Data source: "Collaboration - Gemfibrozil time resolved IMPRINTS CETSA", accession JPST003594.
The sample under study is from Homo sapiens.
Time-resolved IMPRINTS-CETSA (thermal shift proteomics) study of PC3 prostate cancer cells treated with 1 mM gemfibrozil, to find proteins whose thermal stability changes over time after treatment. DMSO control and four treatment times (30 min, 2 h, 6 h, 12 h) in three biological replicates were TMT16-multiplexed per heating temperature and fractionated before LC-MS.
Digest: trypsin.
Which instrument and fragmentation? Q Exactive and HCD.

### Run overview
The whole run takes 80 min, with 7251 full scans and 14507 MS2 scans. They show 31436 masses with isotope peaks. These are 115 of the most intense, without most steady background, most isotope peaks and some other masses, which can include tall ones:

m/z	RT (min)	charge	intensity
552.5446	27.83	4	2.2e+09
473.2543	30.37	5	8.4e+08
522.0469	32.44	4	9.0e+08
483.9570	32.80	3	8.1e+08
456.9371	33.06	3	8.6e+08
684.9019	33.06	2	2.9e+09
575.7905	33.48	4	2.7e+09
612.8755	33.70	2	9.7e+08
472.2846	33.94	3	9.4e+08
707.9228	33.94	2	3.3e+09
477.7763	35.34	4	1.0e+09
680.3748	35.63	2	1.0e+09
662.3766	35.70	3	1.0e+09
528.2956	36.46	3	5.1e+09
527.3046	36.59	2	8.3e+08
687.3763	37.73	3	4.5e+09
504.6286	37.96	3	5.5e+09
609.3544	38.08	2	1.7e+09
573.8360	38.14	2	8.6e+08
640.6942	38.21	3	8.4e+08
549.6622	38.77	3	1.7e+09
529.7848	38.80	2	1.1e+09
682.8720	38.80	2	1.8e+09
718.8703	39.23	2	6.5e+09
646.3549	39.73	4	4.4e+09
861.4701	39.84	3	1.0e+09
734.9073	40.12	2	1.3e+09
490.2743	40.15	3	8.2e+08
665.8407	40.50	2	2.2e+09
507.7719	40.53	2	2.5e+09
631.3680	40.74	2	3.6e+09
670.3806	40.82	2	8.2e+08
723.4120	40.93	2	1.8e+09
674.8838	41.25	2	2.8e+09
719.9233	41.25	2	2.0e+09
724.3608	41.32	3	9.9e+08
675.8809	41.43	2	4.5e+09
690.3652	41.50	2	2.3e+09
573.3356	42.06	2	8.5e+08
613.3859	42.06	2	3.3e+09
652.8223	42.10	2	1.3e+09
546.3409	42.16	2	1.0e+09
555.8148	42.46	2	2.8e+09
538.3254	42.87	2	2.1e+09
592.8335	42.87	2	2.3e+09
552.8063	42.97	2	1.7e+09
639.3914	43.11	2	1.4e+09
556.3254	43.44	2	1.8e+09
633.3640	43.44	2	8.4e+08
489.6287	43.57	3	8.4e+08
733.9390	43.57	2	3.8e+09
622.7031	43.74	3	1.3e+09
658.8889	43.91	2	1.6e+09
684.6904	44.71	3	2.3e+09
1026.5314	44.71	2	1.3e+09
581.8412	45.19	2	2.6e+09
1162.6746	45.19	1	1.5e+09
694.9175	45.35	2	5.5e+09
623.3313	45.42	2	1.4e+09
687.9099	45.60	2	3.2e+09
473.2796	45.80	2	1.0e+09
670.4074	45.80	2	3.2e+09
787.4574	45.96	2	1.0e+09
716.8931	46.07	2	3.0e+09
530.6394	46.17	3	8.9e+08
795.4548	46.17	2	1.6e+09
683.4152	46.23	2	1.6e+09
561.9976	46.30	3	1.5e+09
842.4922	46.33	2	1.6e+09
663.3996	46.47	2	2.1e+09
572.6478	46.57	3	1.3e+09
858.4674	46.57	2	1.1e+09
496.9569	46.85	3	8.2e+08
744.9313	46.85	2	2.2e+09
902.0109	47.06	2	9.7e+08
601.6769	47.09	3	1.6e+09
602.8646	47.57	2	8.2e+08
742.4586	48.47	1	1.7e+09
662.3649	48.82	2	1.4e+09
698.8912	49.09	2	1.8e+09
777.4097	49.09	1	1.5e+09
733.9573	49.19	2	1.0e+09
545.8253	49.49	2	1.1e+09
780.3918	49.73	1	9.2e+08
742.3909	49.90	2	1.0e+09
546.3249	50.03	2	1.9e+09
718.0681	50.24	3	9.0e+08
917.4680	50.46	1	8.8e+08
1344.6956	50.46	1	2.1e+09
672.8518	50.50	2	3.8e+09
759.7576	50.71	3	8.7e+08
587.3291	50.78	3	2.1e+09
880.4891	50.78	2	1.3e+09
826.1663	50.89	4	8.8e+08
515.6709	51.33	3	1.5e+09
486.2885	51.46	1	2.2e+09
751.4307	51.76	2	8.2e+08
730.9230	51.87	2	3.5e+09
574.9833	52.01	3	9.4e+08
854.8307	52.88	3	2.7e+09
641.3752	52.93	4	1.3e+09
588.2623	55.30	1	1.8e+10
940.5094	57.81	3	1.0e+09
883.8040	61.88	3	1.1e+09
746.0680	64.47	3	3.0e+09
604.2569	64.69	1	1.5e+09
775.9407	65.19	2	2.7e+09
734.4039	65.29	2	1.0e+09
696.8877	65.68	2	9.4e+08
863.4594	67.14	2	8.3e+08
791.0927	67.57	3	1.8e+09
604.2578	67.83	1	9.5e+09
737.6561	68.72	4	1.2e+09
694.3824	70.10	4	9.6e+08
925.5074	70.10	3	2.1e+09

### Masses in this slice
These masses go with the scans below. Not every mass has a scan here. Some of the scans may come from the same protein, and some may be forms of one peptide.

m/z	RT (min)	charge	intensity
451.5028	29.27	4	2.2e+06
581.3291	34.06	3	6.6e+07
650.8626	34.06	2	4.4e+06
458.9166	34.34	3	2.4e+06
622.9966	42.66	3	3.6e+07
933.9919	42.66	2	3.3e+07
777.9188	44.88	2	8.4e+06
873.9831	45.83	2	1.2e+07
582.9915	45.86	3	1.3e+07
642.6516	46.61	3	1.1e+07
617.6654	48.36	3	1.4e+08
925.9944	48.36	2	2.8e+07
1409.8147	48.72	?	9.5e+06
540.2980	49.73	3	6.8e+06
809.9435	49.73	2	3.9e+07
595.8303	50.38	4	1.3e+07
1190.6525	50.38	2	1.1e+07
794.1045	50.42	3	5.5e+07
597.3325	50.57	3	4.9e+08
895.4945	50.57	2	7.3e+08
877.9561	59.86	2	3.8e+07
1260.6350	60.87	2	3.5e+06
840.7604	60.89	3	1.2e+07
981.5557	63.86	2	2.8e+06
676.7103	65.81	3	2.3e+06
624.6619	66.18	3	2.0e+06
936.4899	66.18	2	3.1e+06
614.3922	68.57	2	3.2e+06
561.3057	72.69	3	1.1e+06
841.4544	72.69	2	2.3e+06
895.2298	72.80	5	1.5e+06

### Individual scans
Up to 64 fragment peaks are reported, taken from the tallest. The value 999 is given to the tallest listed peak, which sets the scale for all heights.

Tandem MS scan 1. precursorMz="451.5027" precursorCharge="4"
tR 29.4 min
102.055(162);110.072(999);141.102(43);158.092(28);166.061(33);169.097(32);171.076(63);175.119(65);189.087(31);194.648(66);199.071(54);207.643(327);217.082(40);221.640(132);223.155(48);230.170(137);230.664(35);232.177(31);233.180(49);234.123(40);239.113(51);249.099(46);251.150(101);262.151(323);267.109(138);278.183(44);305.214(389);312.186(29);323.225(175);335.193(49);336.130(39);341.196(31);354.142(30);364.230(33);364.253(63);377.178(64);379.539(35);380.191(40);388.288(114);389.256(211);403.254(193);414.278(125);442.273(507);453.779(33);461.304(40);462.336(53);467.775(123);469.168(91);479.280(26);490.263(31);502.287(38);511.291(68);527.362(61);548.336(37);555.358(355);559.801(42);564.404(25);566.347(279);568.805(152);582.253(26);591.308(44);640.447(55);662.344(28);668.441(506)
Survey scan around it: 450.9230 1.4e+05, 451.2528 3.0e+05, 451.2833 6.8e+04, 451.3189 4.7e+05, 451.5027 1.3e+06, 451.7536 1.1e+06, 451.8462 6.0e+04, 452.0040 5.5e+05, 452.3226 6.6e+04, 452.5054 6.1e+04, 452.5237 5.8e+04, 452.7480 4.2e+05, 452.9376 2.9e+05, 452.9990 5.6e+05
Ion assignments: {"566.347": "y2", "442.273": "b1", "221.640": "b1^2", "555.358": "b2", "278.183": "b2^2", "668.441": "b3", "403.254": "b4^2", "467.775": "b5^2", "312.186": "b5^3", "511.291": "b6^2", "341.196": "b6^3", "568.805": "b7^2", "379.539": "b7^3", "548.336": "y2-H2O", "502.287": "b6-H2O^2", "559.801": "b7-H2O^2", "414.278": "a1", "527.362": "a2", "640.447": "a3", "189.087": "int(ES-CO)", "199.071": "int(ES-H2O)", "217.082": "int(ES)", "223.155": "int(LH-CO)", "239.113": "int(HE-CO)", "249.099": "int(HE-H2O)", "251.150": "int(LH)", "267.109": "int(HE)", "336.130": "int(HES-H2O)", "354.142": "int(HES)", "380.191": "int(LHE)", "469.168": "int(HESD)", "102.055": "imm. E", "110.072": "imm. H", "305.214": "cleaved tag"}
Likeliest peptide: [TMTpro]-HLLHESDTDK[TMTpro]
Match confidence: almost certain
From: Reticulocalbin-3 (RCN3, Q96D15)

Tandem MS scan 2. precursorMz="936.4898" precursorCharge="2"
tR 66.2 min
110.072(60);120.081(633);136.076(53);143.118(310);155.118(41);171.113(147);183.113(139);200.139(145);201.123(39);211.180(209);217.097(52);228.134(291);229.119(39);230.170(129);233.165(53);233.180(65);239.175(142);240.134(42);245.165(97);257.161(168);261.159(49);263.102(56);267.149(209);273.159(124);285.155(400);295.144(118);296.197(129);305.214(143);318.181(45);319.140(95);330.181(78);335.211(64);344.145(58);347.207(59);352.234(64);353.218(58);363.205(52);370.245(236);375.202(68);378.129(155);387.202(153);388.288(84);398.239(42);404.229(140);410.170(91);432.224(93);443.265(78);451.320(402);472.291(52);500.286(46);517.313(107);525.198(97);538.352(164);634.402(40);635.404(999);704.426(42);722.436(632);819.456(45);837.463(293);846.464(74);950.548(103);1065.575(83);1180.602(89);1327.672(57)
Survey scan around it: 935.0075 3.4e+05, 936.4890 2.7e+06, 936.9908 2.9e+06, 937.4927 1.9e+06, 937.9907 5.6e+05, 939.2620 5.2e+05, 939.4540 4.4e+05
Ion assignments: {"451.320": "y1", "538.352": "y2", "635.404": "y3", "722.436": "y4", "837.463": "y5", "950.548": "y6", "1065.575": "y7", "1180.602": "y8", "1327.672": "y9", "171.113": "b2", "228.134": "b3", "285.155": "b4", "398.239": "b5", "704.426": "y4-H2O", "819.456": "y5-H2O", "143.118": "a2", "200.139": "a3", "257.161": "a4", "370.245": "a5", "201.123": "int(DL-CO)", "229.119": "int(DL)", "233.165": "int(IF-CO)", "261.159": "int(IF)", "263.102": "int(FD)", "267.149": "int(FF-CO)", "295.144": "int(FF)", "318.181": "int(GIF)", "344.145": "int(DDL)", "375.202": "int(GGIF)", "378.129": "int(FDD)", "410.170": "int(FFD)", "525.198": "int(FFDD)", "120.081": "imm. F", "305.214": "cleaved tag"}
Likeliest peptide: GIGGIFFDDLDSPSK[TMTpro]
Match confidence: almost certain
From: Oxygen-dependent coproporphyrinogen-III oxidase, mitochondrial (CPOX, P36551)

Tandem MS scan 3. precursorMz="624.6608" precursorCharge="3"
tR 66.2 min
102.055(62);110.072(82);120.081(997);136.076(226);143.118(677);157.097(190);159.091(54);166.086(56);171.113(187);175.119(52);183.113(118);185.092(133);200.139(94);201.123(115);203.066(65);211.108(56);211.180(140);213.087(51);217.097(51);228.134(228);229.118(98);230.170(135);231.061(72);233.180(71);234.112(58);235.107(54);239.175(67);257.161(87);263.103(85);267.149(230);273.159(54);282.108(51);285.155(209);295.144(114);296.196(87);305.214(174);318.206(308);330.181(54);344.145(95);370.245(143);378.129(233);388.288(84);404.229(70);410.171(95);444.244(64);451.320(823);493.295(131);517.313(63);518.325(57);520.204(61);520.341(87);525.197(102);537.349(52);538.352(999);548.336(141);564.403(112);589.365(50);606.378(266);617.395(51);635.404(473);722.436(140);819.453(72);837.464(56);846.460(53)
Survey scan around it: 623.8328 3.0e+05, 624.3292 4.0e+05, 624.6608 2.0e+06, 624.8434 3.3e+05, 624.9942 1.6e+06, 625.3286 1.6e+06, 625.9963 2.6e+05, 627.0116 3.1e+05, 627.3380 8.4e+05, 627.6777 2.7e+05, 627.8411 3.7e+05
The same neutral mass as scan 2, at another charge and at about the same time. The peaks in common include that scan's b2, b3, b4, y1, y2, y3, y4 and y5.
Ion assignments: {"451.320": "y1", "538.352": "y2", "635.404": "y3", "318.206": "y3^2", "722.436": "y4", "837.464": "y5", "171.113": "b2", "228.134": "b3", "285.155": "b4", "520.341": "y2-H2O", "617.395": "y3-H2O", "819.453": "y5-H2O", "143.118": "a2", "200.139": "a3", "257.161": "a4", "157.097": "int(SP-CO)", "185.092": "int(SP)", "201.123": "int(DL-CO)", "203.066": "int(DS)", "229.118": "int(DL)", "231.061": "int(DD)", "235.107": "int(FD-CO)", "263.103": "int(FD)", "267.149": "int(FF-CO)", "295.144": "int(FF)", "344.145": "int(DDL)", "378.129": "int(FDD)", "410.171": "int(FFD)", "525.197": "int(FFDD)", "120.081": "imm. F", "305.214": "cleaved tag"}
Likeliest peptide: GIGGIFFDDLDSPSK[TMTpro]
Match confidence: almost certain
From: Oxygen-dependent coproporphyrinogen-III oxidase, mitochondrial (CPOX, P36551)

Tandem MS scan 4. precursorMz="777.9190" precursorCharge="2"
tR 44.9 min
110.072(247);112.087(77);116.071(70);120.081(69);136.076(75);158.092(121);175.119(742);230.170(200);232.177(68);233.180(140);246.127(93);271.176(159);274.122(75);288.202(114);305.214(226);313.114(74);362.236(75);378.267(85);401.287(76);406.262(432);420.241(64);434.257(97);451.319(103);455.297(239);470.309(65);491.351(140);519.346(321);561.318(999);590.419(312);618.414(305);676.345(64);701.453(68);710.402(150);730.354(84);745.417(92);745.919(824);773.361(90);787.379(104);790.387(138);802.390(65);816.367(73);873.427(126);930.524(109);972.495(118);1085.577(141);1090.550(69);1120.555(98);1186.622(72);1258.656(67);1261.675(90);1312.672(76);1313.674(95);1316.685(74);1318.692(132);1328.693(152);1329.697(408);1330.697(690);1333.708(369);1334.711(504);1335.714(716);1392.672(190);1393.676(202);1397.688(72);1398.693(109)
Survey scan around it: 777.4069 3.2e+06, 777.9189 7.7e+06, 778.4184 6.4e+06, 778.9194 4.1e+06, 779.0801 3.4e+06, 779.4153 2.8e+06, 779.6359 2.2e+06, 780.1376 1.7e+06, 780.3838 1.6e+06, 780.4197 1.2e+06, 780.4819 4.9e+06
Ion assignments: {"175.119": "y1", "288.202": "y2", "401.287": "y3", "561.318": "y4", "676.345": "y5", "790.387": "y6", "406.262": "b1", "519.346": "b2", "618.414": "b3", "158.092": "y1-NH3", "271.176": "y2-NH3", "773.361": "y6-NH3", "873.427": "y7-CH4SO", "972.495": "y8-CH4SO", "1085.577": "y9-CH4SO", "701.453": "b4-CH4SO", "930.524": "b6-CH4SO", "1090.550": "b7-CH4SO", "378.267": "a1", "491.351": "a2", "590.419": "a3", "745.919": "parent-CH4SO^2", "112.087": "imm. R-NH3", "305.214": "cleaved tag"}
Likeliest peptide: [TMTpro]-TIVM[Oxidation]NDC[Carbamidomethyl]IIR
Match confidence: almost certain
From: Dynactin subunit 5 (DCTN5, Q9BTE1)

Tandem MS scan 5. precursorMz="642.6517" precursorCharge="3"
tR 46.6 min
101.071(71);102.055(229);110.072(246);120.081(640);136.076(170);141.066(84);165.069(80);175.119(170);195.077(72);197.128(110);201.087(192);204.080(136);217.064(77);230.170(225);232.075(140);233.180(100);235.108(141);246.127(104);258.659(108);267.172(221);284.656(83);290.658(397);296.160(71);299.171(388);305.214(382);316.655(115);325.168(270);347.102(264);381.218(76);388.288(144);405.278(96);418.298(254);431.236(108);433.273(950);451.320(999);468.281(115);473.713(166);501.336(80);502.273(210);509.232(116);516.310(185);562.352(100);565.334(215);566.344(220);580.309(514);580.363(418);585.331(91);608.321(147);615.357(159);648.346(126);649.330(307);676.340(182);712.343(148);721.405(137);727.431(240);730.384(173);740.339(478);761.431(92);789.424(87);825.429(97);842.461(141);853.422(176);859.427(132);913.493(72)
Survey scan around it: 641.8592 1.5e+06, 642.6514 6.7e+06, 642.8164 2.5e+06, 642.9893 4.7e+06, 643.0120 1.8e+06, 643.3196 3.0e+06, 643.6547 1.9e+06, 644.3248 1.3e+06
Ion assignments: {"451.320": "y1", "580.363": "y2", "727.431": "y3", "842.461": "y4", "913.493": "y5", "433.273": "b1", "580.309": "b2", "740.339": "b3", "853.422": "b4", "562.352": "y2-H2O", "825.429": "y4-NH3", "516.310": "b2-CH4SO", "676.340": "b3-CH4SO", "789.424": "b4-CH4SO", "405.278": "a1", "712.343": "a3", "347.102": "int(C[Carbamidomethyl]AD)", "101.071": "imm. Q", "102.055": "imm. E", "120.081": "imm. F", "305.214": "cleaved tag"}
Likeliest peptide: [TMTpro]-QM[Oxidation]C[Carbamidomethyl]IC[Carbamidomethyl]ADFEK[TMTpro]
Match confidence: almost certain
From: Aspartate--tRNA ligase, cytoplasmic (DARS1, P14868)

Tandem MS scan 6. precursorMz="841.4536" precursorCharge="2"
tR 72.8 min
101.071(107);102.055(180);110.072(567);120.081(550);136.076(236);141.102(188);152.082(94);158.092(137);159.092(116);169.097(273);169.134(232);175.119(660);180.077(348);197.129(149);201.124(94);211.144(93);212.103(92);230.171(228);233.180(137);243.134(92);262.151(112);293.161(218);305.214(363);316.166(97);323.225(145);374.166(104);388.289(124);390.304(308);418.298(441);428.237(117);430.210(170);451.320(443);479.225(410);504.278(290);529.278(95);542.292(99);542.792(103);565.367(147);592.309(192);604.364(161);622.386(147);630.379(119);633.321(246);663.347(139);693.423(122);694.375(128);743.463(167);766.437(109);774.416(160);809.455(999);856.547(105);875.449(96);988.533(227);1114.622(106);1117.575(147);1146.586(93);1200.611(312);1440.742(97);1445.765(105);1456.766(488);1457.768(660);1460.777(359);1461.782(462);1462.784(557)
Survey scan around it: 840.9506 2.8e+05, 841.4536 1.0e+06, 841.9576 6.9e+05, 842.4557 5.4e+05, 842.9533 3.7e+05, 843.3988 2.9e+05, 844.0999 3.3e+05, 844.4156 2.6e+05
Ion assignments: {"175.119": "y1", "504.278": "y4", "633.321": "y5", "875.449": "y7", "988.533": "y8", "1117.575": "y9", "418.298": "b1", "694.375": "b3", "158.092": "y1-NH3", "374.166": "y3-NH3", "1200.611": "y10-CH4SO", "630.379": "b3-CH4SO", "743.463": "b4-CH4SO", "856.547": "b5-CH4SO", "390.304": "a1", "809.455": "parent-CH4SO^2", "102.055": "imm. E", "305.214": "cleaved tag"}
Likeliest peptide: [TMTpro]-LM[Oxidation]ELLEEISER
Match confidence: almost certain
From: N-alpha-acetyltransferase 20 (NAA20, P61599)

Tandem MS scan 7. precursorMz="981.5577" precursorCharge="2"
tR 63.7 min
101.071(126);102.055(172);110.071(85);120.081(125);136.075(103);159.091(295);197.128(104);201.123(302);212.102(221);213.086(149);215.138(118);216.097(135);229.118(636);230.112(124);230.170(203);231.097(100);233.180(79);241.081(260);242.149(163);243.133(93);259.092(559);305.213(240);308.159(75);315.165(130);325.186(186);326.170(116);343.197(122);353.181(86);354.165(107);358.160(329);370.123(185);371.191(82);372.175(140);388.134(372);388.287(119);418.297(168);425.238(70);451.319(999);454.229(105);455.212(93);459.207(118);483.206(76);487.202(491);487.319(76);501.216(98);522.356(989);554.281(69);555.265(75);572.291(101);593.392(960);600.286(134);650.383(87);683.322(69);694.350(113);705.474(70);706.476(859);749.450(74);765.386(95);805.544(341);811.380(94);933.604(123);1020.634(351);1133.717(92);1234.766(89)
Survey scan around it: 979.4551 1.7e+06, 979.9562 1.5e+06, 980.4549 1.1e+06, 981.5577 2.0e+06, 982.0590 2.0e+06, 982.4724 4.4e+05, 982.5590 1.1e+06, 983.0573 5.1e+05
Ion assignments: {"451.319": "y1", "522.356": "y2", "593.392": "y3", "706.476": "y4", "805.544": "y5", "933.604": "y6", "1020.634": "y7", "1133.717": "y8", "1234.766": "y9", "229.118": "b2", "358.160": "b3", "487.202": "b4", "600.286": "b5", "811.380": "b7-H2O", "201.123": "a2", "459.207": "a4", "572.291": "a5", "197.128": "int(TL-H2O)", "212.102": "int(QT-H2O)", "215.138": "int(TL)", "216.097": "int(SQ)", "230.112": "int(QT)", "231.097": "int(EE-CO)", "241.081": "int(EE-H2O)", "242.149": "int(IQ)", "243.133": "int(EI)", "259.092": "int(EE)", "315.165": "int(SQV)", "325.186": "int(IQT-H2O)", "343.197": "int(IQT)", "353.181": "int(EIQ-H2O)", "354.165": "int(EEI-H2O)", "370.123": "int(EEE-H2O)", "371.191": "int(EIQ)", "372.175": "int(EEI)", "388.134": "int(EEE)", "501.216": "int(EEEI)", "101.071": "imm. Q", "102.055": "imm. E", "305.213": "cleaved tag"}
Likeliest peptide: VEEEIQTLSQVLAAK[TMTpro]
Match confidence: almost certain
From: Tumor protein D52 (TPD52, P55327)

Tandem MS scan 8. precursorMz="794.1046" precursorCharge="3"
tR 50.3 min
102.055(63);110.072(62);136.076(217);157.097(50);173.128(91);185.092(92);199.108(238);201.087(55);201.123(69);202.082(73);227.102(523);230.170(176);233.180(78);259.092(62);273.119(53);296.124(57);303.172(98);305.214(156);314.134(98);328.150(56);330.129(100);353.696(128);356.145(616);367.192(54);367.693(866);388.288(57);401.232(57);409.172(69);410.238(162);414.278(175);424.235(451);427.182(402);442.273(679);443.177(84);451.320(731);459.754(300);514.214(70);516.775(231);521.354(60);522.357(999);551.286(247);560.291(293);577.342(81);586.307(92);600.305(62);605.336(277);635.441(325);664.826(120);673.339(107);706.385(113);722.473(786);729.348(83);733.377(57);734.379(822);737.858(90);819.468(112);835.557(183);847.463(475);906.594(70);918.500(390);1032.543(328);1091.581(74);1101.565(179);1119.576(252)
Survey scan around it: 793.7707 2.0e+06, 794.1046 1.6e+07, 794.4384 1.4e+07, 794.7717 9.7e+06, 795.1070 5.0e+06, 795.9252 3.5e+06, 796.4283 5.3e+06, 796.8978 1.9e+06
Ion assignments: {"451.320": "y1", "522.357": "y2", "635.441": "y3", "722.473": "y4", "835.557": "y5", "906.594": "y6", "442.273": "b1", "605.336": "b2", "303.172": "b2^2", "734.379": "b3", "367.693": "b3^2", "847.463": "b4", "424.235": "b4^2", "918.500": "b5", "459.754": "b5^2", "1032.543": "b6", "516.775": "b6^2", "1119.576": "b7", "560.291": "b7^2", "673.339": "b9^2", "737.858": "b10^2", "1101.565": "b7-H2O", "551.286": "b7-H2O^2", "600.305": "b8-NH3^2", "664.826": "b9-NH3^2", "729.348": "b10-NH3^2", "414.278": "a1", "577.342": "a2", "706.385": "a3", "819.468": "a4", "1091.581": "a7", "157.097": "int(SP-CO)", "173.128": "int(IS-CO)", "185.092": "int(SP)", "199.108": "int(PE-CO)", "201.087": "int(EA)", "201.123": "int(IS)", "202.082": "int(NS)", "227.102": "int(PE)", "259.092": "int(EE)", "273.119": "int(ANS)", "296.124": "int(SPE-H2O)", "314.134": "int(SPE)", "330.129": "int(EEA)", "356.145": "int(PEE)", "427.182": "int(PEEA)", "443.177": "int(SPEE)", "102.055": "imm. E", "110.072": "imm. H", "136.076": "imm. Y", "305.214": "cleaved tag"}
Likeliest peptide: [TMTpro]-HYEIANSPEEAISLAK[TMTpro]
Match confidence: almost certain
From: 14-3-3 protein sigma (SFN, P31947)

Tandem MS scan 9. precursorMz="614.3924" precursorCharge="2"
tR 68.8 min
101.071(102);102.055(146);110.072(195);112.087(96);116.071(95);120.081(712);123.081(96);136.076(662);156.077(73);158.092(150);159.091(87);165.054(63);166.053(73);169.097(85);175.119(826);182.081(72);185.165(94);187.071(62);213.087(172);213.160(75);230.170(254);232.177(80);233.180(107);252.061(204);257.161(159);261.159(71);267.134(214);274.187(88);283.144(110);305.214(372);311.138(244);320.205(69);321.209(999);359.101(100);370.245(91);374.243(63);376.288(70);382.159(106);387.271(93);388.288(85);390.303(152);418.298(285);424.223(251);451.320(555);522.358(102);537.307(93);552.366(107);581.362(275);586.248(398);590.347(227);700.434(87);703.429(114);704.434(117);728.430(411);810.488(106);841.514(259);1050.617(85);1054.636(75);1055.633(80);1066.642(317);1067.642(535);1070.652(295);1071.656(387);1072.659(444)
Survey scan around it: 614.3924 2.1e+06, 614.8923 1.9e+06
Ion assignments: {"175.119": "y1", "274.187": "y2", "387.271": "y3", "810.488": "y6", "418.298": "b1", "581.362": "b2", "728.430": "b3", "841.514": "b4", "158.092": "y1-NH3", "257.161": "y2-NH3", "370.245": "y3-NH3", "390.303": "a1", "700.434": "a3", "374.243": "int(FLL)", "424.223": "int(YFL)", "537.307": "int(YFLL)", "112.087": "imm. R-NH3", "120.081": "imm. F", "136.076": "imm. Y", "305.214": "cleaved tag"}
Likeliest peptide: [TMTpro]-IYFLLVR
Match confidence: almost certain
From: Vacuolar protein sorting-associated protein 26A (VPS26A, O75436) (or a close relative)

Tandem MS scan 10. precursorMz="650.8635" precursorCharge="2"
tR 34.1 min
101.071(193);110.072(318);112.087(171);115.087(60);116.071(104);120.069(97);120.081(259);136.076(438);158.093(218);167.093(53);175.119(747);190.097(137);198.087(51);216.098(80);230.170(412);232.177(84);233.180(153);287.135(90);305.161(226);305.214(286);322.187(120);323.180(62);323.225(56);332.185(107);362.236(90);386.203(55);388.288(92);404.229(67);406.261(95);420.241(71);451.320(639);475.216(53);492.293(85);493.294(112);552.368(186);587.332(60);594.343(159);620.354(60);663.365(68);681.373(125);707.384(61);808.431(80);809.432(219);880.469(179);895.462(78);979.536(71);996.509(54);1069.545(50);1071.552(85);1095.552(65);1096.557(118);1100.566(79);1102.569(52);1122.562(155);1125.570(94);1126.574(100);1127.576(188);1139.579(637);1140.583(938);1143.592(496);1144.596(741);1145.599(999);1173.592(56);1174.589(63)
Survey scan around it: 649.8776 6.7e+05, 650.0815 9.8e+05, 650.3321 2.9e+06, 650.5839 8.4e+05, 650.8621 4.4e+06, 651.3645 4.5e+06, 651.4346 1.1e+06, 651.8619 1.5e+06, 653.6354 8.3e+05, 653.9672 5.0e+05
Ion assignments: {"175.119": "y1", "322.187": "y2", "492.293": "y4", "620.354": "y5", "707.384": "y6", "808.431": "y7", "895.462": "y8", "406.261": "b1", "493.294": "b2", "594.343": "b3", "681.373": "b4", "809.432": "b5", "880.469": "b6", "979.536": "b7", "158.093": "y1-NH3", "305.161": "y2-NH3", "404.229": "y3-NH3", "663.365": "b4-H2O", "287.135": "int(SQA)", "386.203": "int(SQAV)", "101.071": "imm. Q", "112.087": "imm. R-NH3", "120.081": "imm. F", "305.214": "cleaved tag"}
Likeliest peptide: [TMTpro]-TSTSQAVFR
Match confidence: almost certain
From: Aspartate--tRNA ligase, cytoplasmic (DARS1, P14868)

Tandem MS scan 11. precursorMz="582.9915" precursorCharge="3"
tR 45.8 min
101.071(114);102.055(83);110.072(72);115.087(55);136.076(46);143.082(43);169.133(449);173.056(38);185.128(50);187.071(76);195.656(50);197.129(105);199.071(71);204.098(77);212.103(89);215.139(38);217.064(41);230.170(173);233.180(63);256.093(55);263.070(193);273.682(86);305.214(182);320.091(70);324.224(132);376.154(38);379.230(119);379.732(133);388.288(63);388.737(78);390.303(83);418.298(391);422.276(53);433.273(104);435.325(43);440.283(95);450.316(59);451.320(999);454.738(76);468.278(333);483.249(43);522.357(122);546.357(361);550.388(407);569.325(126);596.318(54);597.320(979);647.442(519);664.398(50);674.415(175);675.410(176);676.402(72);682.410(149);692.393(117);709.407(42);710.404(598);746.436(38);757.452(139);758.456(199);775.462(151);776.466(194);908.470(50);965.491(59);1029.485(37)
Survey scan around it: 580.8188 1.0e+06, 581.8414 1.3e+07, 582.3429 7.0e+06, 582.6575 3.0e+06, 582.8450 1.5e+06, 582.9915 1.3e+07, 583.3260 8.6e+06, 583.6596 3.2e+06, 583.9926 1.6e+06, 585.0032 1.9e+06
Ion assignments: {"451.320": "y1", "550.388": "y2", "647.442": "y3", "324.224": "y3^2", "468.278": "b1", "597.320": "b2", "710.404": "b3", "1029.485": "b6", "692.393": "b3-H2O", "908.470": "b5-CH4SO", "965.491": "b6-CH4SO", "440.283": "a1", "569.325": "a2", "682.410": "a3", "169.133": "int(PV-CO)", "173.056": "int(DG)", "197.129": "int(PV)", "263.070": "int(M[Oxidation]D)", "320.091": "int(M[Oxidation]DG)", "376.154": "int(IM[Oxidation]D)", "102.055": "imm. E", "136.076": "imm. Y", "305.214": "cleaved tag"}
Likeliest peptide: [TMTpro]-YEIM[Oxidation]DGAPVK[TMTpro]
Match confidence: almost certain
From: Vacuolar protein sorting-associated protein 26A (VPS26A, O75436)

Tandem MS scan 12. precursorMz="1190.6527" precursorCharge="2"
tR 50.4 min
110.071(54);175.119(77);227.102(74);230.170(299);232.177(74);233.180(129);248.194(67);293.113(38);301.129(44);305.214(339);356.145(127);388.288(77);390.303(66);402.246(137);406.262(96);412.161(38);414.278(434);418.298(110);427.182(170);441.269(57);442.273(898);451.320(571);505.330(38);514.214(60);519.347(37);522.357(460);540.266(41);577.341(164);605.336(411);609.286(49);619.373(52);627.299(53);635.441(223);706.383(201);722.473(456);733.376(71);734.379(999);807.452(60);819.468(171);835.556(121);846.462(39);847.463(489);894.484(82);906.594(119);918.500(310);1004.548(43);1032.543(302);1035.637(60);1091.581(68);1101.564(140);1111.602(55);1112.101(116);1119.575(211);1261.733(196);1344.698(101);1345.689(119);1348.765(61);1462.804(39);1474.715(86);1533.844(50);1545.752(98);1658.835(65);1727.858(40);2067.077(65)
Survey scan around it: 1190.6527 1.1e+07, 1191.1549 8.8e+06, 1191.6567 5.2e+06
Same neutral mass as scan 8, in a different charge state and at about the same time. Shared peaks include that scan's b6, b7, y1, y2, y3, y4, y5 and y6.
Ion assignments: {"451.320": "y1", "522.357": "y2", "635.441": "y3", "722.473": "y4", "835.556": "y5", "906.594": "y6", "1035.637": "y7", "1261.733": "y9", "1348.765": "y10", "1462.804": "y11", "1533.844": "y12", "442.273": "b1", "605.336": "b2", "734.379": "b3", "847.463": "b4", "918.500": "b5", "1032.543": "b6", "1119.575": "b7", "1474.715": "b10", "1545.752": "b11", "1658.835": "b12", "505.330": "y2-NH3", "1101.564": "b7-H2O", "1727.858": "b13-H2O", "414.278": "a1", "577.341": "a2", "706.383": "a3", "819.468": "a4", "1004.548": "a6", "1091.581": "a7", "227.102": "int(PE)", "293.113": "int(YE)", "356.145": "int(PEE)", "427.182": "int(PEEA)", "540.266": "int(PEEAI)", "627.299": "int(PEEAIS)", "110.071": "imm. H", "305.214": "cleaved tag"}
Likeliest peptide: [TMTpro]-HYEIANSPEEAISLAK[TMTpro]
Match confidence: almost certain
From: 14-3-3 protein sigma (SFN, P31947)

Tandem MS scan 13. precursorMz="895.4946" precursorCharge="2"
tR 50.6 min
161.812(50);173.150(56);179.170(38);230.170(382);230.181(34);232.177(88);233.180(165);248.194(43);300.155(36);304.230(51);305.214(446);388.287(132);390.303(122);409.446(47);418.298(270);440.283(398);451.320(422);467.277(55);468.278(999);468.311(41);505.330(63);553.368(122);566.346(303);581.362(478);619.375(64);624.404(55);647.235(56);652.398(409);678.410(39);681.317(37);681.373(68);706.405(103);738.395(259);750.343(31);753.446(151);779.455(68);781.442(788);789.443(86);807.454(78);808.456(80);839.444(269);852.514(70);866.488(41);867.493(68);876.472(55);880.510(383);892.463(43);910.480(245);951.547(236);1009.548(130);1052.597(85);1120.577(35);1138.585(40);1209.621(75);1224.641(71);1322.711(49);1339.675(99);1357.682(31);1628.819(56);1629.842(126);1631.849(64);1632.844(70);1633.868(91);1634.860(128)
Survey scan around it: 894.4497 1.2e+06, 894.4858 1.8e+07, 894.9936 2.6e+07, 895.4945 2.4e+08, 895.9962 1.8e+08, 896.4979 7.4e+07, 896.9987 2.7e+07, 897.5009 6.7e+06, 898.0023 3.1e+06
Ion assignments: {"451.320": "y1", "566.346": "y2", "681.373": "y3", "738.395": "y4", "839.444": "y5", "910.480": "y6", "1009.548": "y7", "1138.585": "y8", "1209.621": "y9", "1322.711": "y10", "468.278": "b1", "581.362": "b2", "652.398": "b3", "781.442": "b4", "880.510": "b5", "951.547": "b6", "1052.597": "b7", "1224.641": "b9", "1339.675": "b10", "892.463": "y6-H2O", "1120.577": "y8-H2O", "440.283": "a1", "553.368": "a2", "624.404": "a3", "753.446": "a4", "852.514": "a5", "300.155": "int(AEV)", "305.214": "cleaved tag"}
Likeliest peptide: [TMTpro]-YLAEVATGDDK[TMTpro]
Match confidence: almost certain
From: 14-3-3 protein sigma (SFN, P31947)

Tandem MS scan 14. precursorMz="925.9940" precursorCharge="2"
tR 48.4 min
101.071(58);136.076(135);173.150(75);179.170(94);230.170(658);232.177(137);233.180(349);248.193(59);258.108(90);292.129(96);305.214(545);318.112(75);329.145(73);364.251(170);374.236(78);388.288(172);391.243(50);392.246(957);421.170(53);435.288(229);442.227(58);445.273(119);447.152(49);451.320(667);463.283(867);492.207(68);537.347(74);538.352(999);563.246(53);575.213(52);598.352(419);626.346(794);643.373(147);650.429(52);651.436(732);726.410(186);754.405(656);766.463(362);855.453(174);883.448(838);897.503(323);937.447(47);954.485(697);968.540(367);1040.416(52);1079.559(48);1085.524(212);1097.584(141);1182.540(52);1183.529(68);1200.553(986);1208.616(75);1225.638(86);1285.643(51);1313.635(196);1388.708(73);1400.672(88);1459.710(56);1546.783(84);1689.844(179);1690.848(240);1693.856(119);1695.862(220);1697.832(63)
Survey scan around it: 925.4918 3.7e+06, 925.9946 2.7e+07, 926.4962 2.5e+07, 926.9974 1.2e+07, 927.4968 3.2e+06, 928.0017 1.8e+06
Ion assignments: {"451.320": "y1", "538.352": "y2", "651.436": "y3", "766.463": "y4", "897.503": "y5", "968.540": "y6", "1097.584": "y7", "1225.638": "y8", "1388.708": "y9", "392.246": "b1", "463.283": "b2", "626.346": "b3", "754.405": "b4", "883.448": "b5", "954.485": "b6", "1085.524": "b7", "1200.553": "b8", "1313.635": "b9", "1400.672": "b10", "1208.616": "y8-NH3", "445.273": "b2-H2O", "1182.540": "b8-H2O", "1183.529": "b8-NH3", "364.251": "a1", "435.288": "a2", "598.352": "a3", "726.410": "a4", "855.453": "a5", "1285.643": "a9", "258.108": "int(QE)", "292.129": "int(YQ)", "318.112": "int(AMD)", "329.145": "int(QEA)", "421.170": "int(YQE)", "447.152": "int(EAMD)", "492.207": "int(AYQE)", "101.071": "imm. Q", "136.076": "imm. Y", "305.214": "cleaved tag"}
Likeliest peptide: [TMTpro]-SAYQEAMDISK[TMTpro]
Match confidence: almost certain
From: 14-3-3 protein sigma (SFN, P31947)

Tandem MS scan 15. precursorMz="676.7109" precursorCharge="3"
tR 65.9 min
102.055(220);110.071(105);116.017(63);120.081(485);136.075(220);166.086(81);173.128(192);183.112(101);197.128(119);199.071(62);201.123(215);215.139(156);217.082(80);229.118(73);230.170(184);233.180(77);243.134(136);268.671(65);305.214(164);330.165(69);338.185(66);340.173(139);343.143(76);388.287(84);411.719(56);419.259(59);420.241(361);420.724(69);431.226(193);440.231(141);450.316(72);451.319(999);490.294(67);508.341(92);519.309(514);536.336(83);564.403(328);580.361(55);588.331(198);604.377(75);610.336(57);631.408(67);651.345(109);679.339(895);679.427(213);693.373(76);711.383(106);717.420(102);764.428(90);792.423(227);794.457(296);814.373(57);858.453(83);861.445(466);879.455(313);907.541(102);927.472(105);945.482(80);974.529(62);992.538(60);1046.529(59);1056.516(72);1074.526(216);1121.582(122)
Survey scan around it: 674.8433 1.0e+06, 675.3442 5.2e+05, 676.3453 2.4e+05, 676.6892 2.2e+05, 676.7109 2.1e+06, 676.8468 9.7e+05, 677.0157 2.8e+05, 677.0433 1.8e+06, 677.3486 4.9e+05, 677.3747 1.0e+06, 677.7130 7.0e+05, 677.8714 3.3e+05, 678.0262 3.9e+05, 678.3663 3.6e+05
Ion assignments: {"451.319": "y1", "564.403": "y2", "679.427": "y3", "794.457": "y4", "907.541": "y5", "420.241": "b1", "519.309": "b2", "679.339": "b3", "792.423": "b4", "879.455": "b5", "992.538": "b6", "1121.582": "b7", "610.336": "y8-NH3^2", "861.445": "b5-H2O", "974.529": "b6-H2O", "651.345": "a3", "764.428": "a4", "173.128": "int(IS-CO)", "183.112": "int(IS-H2O)", "201.123": "int(IS)", "215.139": "int(LE-CO)", "229.118": "int(ID)", "243.134": "int(LE)", "330.165": "int(SLE)", "102.055": "imm. E", "305.214": "cleaved tag"}
Likeliest peptide: [TMTpro]-DVC[Carbamidomethyl]ISLEIDDLK[TMTpro]
Match confidence: almost certain
From: Eukaryotic translation initiation factor 3 subunit J (EIF3J, O75822)

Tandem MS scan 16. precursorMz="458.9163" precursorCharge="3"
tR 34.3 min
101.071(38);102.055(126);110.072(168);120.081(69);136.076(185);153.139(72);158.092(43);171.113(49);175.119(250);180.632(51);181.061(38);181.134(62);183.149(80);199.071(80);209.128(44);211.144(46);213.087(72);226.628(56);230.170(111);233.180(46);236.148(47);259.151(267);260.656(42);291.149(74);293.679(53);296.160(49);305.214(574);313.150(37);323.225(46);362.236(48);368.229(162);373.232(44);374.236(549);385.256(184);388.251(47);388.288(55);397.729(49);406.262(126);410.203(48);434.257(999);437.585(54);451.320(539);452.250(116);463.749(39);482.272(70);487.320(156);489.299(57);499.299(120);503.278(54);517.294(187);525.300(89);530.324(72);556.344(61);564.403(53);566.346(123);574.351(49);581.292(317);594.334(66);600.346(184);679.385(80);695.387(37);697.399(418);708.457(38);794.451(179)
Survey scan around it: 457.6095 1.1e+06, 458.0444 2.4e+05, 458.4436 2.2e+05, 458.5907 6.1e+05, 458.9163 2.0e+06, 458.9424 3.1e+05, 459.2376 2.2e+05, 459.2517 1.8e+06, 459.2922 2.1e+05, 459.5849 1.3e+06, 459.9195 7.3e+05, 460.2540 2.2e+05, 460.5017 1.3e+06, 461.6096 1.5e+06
Ion assignments: {"175.119": "y1", "385.256": "y3", "499.299": "y4", "600.346": "y5", "697.399": "y6", "794.451": "y7", "397.729": "y7^2", "434.257": "b1", "581.292": "b2", "158.092": "y1-NH3", "368.229": "y3-NH3", "482.272": "y4-NH3", "679.385": "y6-H2O", "517.294": "b2-CH4SO", "406.262": "a1", "437.585": "parent-CH4SO^3", "296.160": "int(PPT)", "313.150": "int(PTN)", "410.203": "int(PPTN)", "102.055": "imm. E", "305.214": "cleaved tag"}
Likeliest peptide: [TMTpro]-EM[Oxidation]PPTNPIR
Match confidence: almost certain
From: 14-3-3 protein sigma (SFN, P31947)

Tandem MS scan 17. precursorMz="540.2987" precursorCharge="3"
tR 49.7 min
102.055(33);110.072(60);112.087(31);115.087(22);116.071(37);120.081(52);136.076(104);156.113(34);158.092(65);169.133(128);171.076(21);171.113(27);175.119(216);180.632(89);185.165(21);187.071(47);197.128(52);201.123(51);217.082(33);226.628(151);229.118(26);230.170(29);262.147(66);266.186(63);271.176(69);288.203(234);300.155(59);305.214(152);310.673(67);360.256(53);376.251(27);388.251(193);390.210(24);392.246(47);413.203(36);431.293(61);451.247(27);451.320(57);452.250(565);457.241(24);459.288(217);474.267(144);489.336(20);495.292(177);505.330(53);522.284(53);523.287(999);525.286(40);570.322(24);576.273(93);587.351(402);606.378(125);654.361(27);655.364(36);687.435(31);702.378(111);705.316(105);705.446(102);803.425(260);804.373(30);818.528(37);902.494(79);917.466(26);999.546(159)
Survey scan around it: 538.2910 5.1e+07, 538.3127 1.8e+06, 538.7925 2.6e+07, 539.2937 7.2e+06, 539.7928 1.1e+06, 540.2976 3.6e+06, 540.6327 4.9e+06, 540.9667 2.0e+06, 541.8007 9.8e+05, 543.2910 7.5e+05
Ion assignments: {"175.119": "y1", "288.203": "y2", "474.267": "y4", "587.351": "y5", "702.378": "y6", "803.425": "y7", "902.494": "y8", "999.546": "y9", "452.250": "b1", "523.287": "b2", "158.092": "y1-NH3", "271.176": "y2-NH3", "457.241": "y4-NH3", "570.322": "y5-NH3", "459.288": "b2-CH4SO", "495.292": "a2", "169.133": "int(PV-CO)", "171.113": "int(LG)", "187.071": "int(GE)", "197.128": "int(PV)", "201.123": "int(VT)", "217.082": "int(TD)", "229.118": "int(DL)", "300.155": "int(LGE)", "413.203": "int(PVTD)", "102.055": "imm. E", "112.087": "imm. R-NH3", "305.214": "cleaved tag"}
Likeliest peptide: [TMTpro]-M[Oxidation]APPVTDLGELR
Match confidence: almost certain
From: Oxygen-dependent coproporphyrinogen-III oxidase, mitochondrial (CPOX, P36551)

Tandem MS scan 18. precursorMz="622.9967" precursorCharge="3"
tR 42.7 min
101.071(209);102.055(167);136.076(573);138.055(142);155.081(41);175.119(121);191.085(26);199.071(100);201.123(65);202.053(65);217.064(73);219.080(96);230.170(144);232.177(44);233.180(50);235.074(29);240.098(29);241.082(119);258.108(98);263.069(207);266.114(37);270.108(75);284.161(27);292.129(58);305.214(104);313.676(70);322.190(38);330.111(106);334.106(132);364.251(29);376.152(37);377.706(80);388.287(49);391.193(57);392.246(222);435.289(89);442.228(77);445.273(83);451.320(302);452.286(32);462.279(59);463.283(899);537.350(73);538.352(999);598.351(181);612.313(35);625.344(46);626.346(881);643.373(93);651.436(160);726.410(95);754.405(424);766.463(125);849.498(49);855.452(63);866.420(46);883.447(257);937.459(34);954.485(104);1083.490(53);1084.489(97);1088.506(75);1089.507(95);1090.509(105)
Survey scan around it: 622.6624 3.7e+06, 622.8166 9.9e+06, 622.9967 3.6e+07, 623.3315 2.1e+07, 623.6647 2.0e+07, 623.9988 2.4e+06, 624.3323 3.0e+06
Against scan 14, this peptide measures about 15.99 Da heavier. The peaks in common include that scan's b3, b4, b5, b6, y1, y2, y3 and y4.
Ion assignments: {"451.320": "y1", "538.352": "y2", "651.436": "y3", "766.463": "y4", "392.246": "b1", "463.283": "b2", "626.346": "b3", "754.405": "b4", "883.447": "b5", "954.485": "b6", "849.498": "y5-CH4SO", "612.313": "y8-H2O^2", "445.273": "b2-H2O", "866.420": "b5-NH3", "937.459": "b6-NH3", "1084.489": "b7-NH3", "364.251": "a1", "435.289": "a2", "598.351": "a3", "726.410": "a4", "855.452": "a5", "191.085": "int(AM[Oxidation]-CO)", "201.123": "int(IS)", "219.080": "int(AM[Oxidation])", "235.074": "int(M[Oxidation]D-CO)", "240.098": "int(QE-H2O)", "258.108": "int(QE)", "263.069": "int(M[Oxidation]D)", "292.129": "int(YQ)", "334.106": "int(AM[Oxidation]D)", "376.152": "int(M[Oxidation]DI)", "101.071": "imm. Q", "102.055": "imm. E", "136.076": "imm. Y", "305.214": "cleaved tag"}
Likeliest peptide: [TMTpro]-SAYQEAM[Oxidation]DISK[TMTpro]
Match confidence: almost certain
From: 14-3-3 protein sigma (SFN, P31947)

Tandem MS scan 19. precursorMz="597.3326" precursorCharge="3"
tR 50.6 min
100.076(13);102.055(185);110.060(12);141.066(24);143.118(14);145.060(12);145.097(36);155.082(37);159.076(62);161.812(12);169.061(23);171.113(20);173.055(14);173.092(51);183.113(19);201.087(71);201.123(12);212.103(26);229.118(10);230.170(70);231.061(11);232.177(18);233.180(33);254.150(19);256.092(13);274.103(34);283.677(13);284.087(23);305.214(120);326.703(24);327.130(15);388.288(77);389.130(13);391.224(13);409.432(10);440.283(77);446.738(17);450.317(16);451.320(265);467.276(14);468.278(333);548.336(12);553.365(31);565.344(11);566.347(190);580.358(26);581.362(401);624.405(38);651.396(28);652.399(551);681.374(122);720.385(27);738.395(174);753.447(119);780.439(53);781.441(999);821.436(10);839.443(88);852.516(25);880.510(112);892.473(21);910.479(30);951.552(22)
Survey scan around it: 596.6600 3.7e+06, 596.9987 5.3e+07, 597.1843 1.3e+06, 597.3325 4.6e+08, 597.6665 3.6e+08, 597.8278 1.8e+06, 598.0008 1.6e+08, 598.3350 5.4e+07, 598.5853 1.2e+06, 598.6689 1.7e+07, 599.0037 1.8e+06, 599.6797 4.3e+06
The same neutral mass as scan 13, in a different charge state and at about the same time. Shared peaks include that scan's b5, b6, y1, y2, y3, y4, y5 and y6.
Ion assignments: {"451.320": "y1", "566.347": "y2", "283.677": "y2^2", "681.374": "y3", "738.395": "y4", "839.443": "y5", "910.479": "y6", "468.278": "b1", "581.362": "b2", "652.399": "b3", "781.441": "b4", "880.510": "b5", "951.552": "b6", "548.336": "y2-H2O", "720.385": "y4-H2O", "821.436": "y5-H2O", "892.473": "y6-H2O", "446.738": "y6-H2O^2", "440.283": "a1", "553.365": "a2", "624.405": "a3", "753.447": "a4", "852.516": "a5", "141.066": "int(TG-H2O)", "143.118": "int(VA-CO)", "145.060": "int(GD-CO)", "145.097": "int(AT-CO)", "155.082": "int(AT-H2O)", "159.076": "int(TG)", "171.113": "int(VA)", "173.055": "int(GD)", "173.092": "int(AT)", "201.087": "int(AE)", "201.123": "int(EV-CO)", "229.118": "int(EV)", "231.061": "int(DD)", "256.092": "int(TGD-H2O)", "274.103": "int(TGD)", "389.130": "int(TGDD)", "102.055": "imm. E", "305.214": "cleaved tag"}
Likeliest peptide: [TMTpro]-YLAEVATGDDK[TMTpro]
Match confidence: almost certain
From: 14-3-3 protein sigma (SFN, P31947)

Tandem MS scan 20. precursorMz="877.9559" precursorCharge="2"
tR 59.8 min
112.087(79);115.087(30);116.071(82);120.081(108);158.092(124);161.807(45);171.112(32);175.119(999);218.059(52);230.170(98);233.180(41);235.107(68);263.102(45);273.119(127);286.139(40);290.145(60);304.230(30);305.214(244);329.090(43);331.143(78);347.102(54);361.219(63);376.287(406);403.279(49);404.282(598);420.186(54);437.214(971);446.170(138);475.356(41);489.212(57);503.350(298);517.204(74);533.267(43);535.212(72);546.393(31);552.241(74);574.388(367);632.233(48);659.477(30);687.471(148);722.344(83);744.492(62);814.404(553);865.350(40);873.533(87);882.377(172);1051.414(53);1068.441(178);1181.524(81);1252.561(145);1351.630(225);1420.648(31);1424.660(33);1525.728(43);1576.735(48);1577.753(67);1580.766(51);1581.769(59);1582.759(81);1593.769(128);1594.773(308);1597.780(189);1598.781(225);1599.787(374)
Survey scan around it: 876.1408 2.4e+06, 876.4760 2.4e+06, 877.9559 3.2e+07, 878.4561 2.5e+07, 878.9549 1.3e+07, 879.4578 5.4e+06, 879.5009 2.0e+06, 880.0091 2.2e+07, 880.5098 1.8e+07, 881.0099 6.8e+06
Ion assignments: {"175.119": "y1", "290.145": "y2", "437.214": "y3", "552.241": "y4", "722.344": "y6", "882.377": "y7", "1068.441": "y9", "1181.524": "y10", "1252.561": "y11", "1351.630": "y12", "404.282": "b1", "503.350": "b2", "574.388": "b3", "687.471": "b4", "744.492": "b5", "873.533": "b6", "158.092": "y1-NH3", "273.119": "y2-NH3", "420.186": "y3-NH3", "535.212": "y4-NH3", "865.350": "y7-NH3", "1051.414": "y9-NH3", "376.287": "a1", "475.356": "a2", "546.393": "a3", "659.477": "a4", "171.112": "int(VA)", "218.059": "int(C[Carbamidomethyl]G)", "235.107": "int(DF-CO)", "263.102": "int(DF)", "286.139": "int(GLD)", "329.090": "int(GEC[Carbamidomethyl]-H2O)", "331.143": "int(C[Carbamidomethyl]GL)", "347.102": "int(GEC[Carbamidomethyl])", "446.170": "int(C[Carbamidomethyl]GLD)", "112.087": "imm. R-NH3", "120.081": "imm. F", "305.214": "cleaved tag"}
Likeliest peptide: [TMTpro]-VVAIGEC[Carbamidomethyl]GLDFDR
Match confidence: almost certain
From: Deoxyribonuclease TATDN1 (TATDN1, Q6P1N9)

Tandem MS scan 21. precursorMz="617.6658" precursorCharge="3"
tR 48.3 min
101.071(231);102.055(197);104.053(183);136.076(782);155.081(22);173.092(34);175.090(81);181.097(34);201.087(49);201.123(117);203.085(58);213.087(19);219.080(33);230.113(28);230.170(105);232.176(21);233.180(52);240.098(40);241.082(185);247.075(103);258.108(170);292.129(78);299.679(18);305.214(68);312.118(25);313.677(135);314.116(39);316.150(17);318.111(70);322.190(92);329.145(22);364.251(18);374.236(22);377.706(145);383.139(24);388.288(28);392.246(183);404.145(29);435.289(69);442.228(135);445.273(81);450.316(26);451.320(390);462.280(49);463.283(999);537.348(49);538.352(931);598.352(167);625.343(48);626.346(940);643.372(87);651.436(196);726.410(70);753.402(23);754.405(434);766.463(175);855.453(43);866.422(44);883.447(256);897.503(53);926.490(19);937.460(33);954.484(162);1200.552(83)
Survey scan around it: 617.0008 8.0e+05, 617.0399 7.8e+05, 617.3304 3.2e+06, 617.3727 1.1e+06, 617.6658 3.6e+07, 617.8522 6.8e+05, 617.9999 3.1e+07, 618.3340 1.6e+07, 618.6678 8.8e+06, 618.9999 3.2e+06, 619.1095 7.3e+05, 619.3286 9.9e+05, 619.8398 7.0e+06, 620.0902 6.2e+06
The same neutral mass as scan 14, at another charge and at about the same time. The peaks in common include that scan's b5, b6, b8, y1, y2, y3, y4 and y5.
Ion assignments: {"451.320": "y1", "538.352": "y2", "651.436": "y3", "766.463": "y4", "897.503": "y5", "392.246": "b1", "463.283": "b2", "626.346": "b3", "754.405": "b4", "883.447": "b5", "954.484": "b6", "1200.552": "b8", "445.273": "b2-H2O", "866.422": "b5-NH3", "937.460": "b6-NH3", "364.251": "a1", "435.289": "a2", "598.352": "a3", "726.410": "a4", "855.453": "a5", "926.490": "a6", "173.092": "int(EA-CO)", "175.090": "int(AM-CO)", "201.087": "int(EA)", "201.123": "int(IS)", "203.085": "int(AM)", "219.080": "int(MD-CO)", "230.113": "int(QE-CO)", "240.098": "int(QE-H2O)", "247.075": "int(MD)", "258.108": "int(QE)", "292.129": "int(YQ)", "316.150": "int(DIS)", "318.111": "int(AMD)", "329.145": "int(QEA)", "101.071": "imm. Q", "102.055": "imm. E", "104.053": "imm. M", "136.076": "imm. Y", "305.214": "cleaved tag"}
Likeliest peptide: [TMTpro]-SAYQEAMDISK[TMTpro]
Match confidence: almost certain
From: 14-3-3 protein sigma (SFN, P31947)

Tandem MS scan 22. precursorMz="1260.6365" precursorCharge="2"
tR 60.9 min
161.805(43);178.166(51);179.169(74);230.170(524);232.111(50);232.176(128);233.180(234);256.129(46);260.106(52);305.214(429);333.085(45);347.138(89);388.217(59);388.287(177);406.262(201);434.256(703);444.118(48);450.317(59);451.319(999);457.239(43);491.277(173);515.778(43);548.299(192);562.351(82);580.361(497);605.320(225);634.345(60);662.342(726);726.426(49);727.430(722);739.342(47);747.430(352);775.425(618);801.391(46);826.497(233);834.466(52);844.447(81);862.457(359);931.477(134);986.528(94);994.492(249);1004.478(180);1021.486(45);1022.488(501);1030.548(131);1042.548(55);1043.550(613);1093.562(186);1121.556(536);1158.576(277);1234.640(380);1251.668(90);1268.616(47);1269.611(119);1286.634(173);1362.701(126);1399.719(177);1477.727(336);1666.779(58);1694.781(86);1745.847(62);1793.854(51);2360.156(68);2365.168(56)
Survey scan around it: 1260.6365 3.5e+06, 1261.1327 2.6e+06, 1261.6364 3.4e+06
Ion assignments: {"451.319": "y1", "580.361": "y2", "727.430": "y3", "826.497": "y4", "986.528": "y5", "1043.550": "y6", "1158.576": "y7", "1286.634": "y8", "1399.719": "y9", "1745.847": "y12", "434.256": "b1", "491.277": "b2", "548.299": "b3", "605.320": "b4", "662.342": "b5", "775.425": "b6", "862.457": "b7", "1022.488": "b8", "1121.556": "b9", "1234.640": "b10", "1362.701": "b11", "1477.727": "b12", "1694.781": "b14", "1793.854": "b15", "562.351": "y2-H2O", "1268.616": "y8-H2O", "1269.611": "y8-NH3", "844.447": "b7-H2O", "1004.478": "b8-H2O", "406.262": "a1", "634.345": "a5", "747.430": "a6", "834.466": "a7", "994.492": "a8", "1093.562": "a9", "1666.779": "a14", "232.111": "int(C[Carbamidomethyl]V-CO)", "260.106": "int(C[Carbamidomethyl]V)", "333.085": "int(DGC[Carbamidomethyl])", "347.138": "int(SC[Carbamidomethyl]V)", "305.214": "cleaved tag"}
Likeliest peptide: [TMTpro]-EGGGGISC[Carbamidomethyl]VLQDGC[Carbamidomethyl]VFEK[TMTpro]
Match confidence: almost certain
From: Oxygen-dependent coproporphyrinogen-III oxidase, mitochondrial (CPOX, P36551)

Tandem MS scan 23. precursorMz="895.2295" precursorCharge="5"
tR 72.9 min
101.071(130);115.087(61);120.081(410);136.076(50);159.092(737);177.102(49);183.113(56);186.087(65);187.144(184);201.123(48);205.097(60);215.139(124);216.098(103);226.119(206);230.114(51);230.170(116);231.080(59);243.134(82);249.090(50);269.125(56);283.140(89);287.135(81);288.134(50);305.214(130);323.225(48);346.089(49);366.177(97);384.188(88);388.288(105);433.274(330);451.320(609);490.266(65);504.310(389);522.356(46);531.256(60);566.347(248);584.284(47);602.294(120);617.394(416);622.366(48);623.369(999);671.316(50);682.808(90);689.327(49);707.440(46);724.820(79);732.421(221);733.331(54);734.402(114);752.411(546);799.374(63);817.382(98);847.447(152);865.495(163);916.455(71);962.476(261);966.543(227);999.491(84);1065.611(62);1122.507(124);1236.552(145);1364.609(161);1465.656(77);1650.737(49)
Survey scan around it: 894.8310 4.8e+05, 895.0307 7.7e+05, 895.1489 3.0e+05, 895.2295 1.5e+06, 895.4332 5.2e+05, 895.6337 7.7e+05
Ion assignments: {"451.320": "y1", "566.347": "y2", "623.369": "y3", "752.411": "y4", "865.495": "y5", "966.543": "y6", "1065.611": "y7", "433.274": "b1", "504.310": "b2", "617.394": "b3", "732.421": "b4", "847.447": "b5", "962.476": "b6", "1122.507": "b7", "1236.552": "b8", "1364.609": "b9", "1465.656": "b10", "1650.737": "b12", "734.402": "y4-H2O", "177.102": "int(GF-CO)", "183.113": "int(VT-H2O)", "186.087": "int(GQ)", "187.144": "int(TL-CO)", "201.123": "int(VT)", "205.097": "int(GF)", "215.139": "int(TL)", "216.098": "int(SQ)", "226.119": "int(PQ)", "230.114": "int(QT)", "231.080": "int(M[Oxidation]T-H2O)", "243.134": "int(LE)", "249.090": "int(M[Oxidation]T)", "269.125": "int(QTG-H2O)", "283.140": "int(PQG)", "287.135": "int(QTG)", "346.089": "int(DDD)", "384.188": "int(PQGT)", "531.256": "int(PQGTF)", "602.294": "int(PQGTFA)", "101.071": "imm. Q", "120.081": "imm. F", "159.092": "imm. W", "305.214": "cleaved tag"}
Likeliest peptide: [TMTpro]-QAIDDDC[Carbamidomethyl]NQTGQM[Oxidation]TAGFLDWPQGTFASQVTLEGDK[TMTpro] picked at isotope +3
Match confidence: more likely than not
Other contenders: [TMTpro]-QAIDDDC[Carbamidomethyl]NQTGQMTAGFLDW[Oxidation]PQGTFASQVTLEGDK[TMTpro] picked at isotope +3 - less likely
The fragments leave the site open.
From: Electron transfer flavoprotein subunit beta (ETFB, P38117)

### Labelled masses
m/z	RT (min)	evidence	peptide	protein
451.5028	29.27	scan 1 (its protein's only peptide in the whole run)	[TMTpro]-HLLHESDTDK[TMTpro]	RCN3 (rests on one peptide)
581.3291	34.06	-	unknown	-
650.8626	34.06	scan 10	[TMTpro]-TSTSQAVFR	DARS1
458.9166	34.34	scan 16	[TMTpro]-EM[Oxidation]PPTNPIR	SFN
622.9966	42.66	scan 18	[TMTpro]-SAYQEAM[Oxidation]DISK[TMTpro]	SFN
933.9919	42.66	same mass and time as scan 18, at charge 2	[TMTpro]-SAYQEAM[Oxidation]DISK[TMTpro]	SFN
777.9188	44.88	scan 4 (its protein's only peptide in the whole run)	[TMTpro]-TIVM[Oxidation]NDC[Carbamidomethyl]IIR	DCTN5 (rests on one peptide)
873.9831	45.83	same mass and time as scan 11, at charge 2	[TMTpro]-YEIM[Oxidation]DGAPVK[TMTpro]	VPS26A
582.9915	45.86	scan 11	[TMTpro]-YEIM[Oxidation]DGAPVK[TMTpro]	VPS26A
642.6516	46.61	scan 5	[TMTpro]-QM[Oxidation]C[Carbamidomethyl]IC[Carbamidomethyl]ADFEK[TMTpro]	DARS1
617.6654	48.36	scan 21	[TMTpro]-SAYQEAMDISK[TMTpro]	SFN
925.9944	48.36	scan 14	[TMTpro]-SAYQEAMDISK[TMTpro]	SFN
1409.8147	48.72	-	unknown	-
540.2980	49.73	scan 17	[TMTpro]-M[Oxidation]APPVTDLGELR	CPOX
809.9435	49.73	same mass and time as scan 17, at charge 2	[TMTpro]-M[Oxidation]APPVTDLGELR	CPOX
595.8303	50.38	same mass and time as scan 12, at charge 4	[TMTpro]-HYEIANSPEEAISLAK[TMTpro]	SFN
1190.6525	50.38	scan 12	[TMTpro]-HYEIANSPEEAISLAK[TMTpro]	SFN
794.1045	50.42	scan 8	[TMTpro]-HYEIANSPEEAISLAK[TMTpro]	SFN
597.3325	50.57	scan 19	[TMTpro]-YLAEVATGDDK[TMTpro]	SFN
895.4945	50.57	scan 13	[TMTpro]-YLAEVATGDDK[TMTpro]	SFN
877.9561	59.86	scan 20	[TMTpro]-VVAIGEC[Carbamidomethyl]GLDFDR	TATDN1
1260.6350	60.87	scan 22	[TMTpro]-EGGGGISC[Carbamidomethyl]VLQDGC[Carbamidomethyl]VFEK[TMTpro]	CPOX
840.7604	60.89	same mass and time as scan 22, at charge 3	[TMTpro]-EGGGGISC[Carbamidomethyl]VLQDGC[Carbamidomethyl]VFEK[TMTpro]	CPOX
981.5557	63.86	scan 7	VEEEIQTLSQVLAAK[TMTpro]	TPD52
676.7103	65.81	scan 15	[TMTpro]-DVC[Carbamidomethyl]ISLEIDDLK[TMTpro]	EIF3J
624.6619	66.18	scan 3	GIGGIFFDDLDSPSK[TMTpro]	CPOX
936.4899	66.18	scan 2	GIGGIFFDDLDSPSK[TMTpro]	CPOX
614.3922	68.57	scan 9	[TMTpro]-IYFLLVR	VPS26A (or a close relative)
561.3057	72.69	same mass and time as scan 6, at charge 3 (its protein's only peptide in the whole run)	[TMTpro]-LM[Oxidation]ELLEEISER	NAA20 (rests on one peptide)
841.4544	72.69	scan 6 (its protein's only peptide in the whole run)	[TMTpro]-LM[Oxidation]ELLEEISER	NAA20 (rests on one peptide)
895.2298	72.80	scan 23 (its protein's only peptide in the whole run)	[TMTpro]-QAIDDDC[Carbamidomethyl]NQTGQM[Oxidation]TAGFLDWPQGTFASQVTLEGDK[TMTpro] picked at isotope +3 (site uncertain)	ETFB (rests on one peptide)

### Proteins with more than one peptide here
- Scans 2, 3, 17 and 22: 3 peptides of Oxygen-dependent coproporphyrinogen-III oxidase, mitochondrial (CPOX, P36551). These scans cover residues 131-142, 185-202 and 333-347 of its 454 residues.
- Scans 5 and 10: 2 peptides of Aspartate--tRNA ligase, cytoplasmic (DARS1, P14868). These scans cover residues 189-197 and 255-264 of its 501 residues.
- Scans 8, 12, 13, 14, 16, 18, 19 and 21: 4 peptides of 14-3-3 protein sigma (SFN, P31947). These scans cover residues 130-140, 149-159, 161-169 and 180-195 of its 248 residues.
- Scans 9 and 11: 2 peptides of Vacuolar protein sorting-associated protein 26A (VPS26A, O75436). These scans cover residues 195-201 and 233-242 of its 327 residues. 1 of the peptides could also come from a close relative.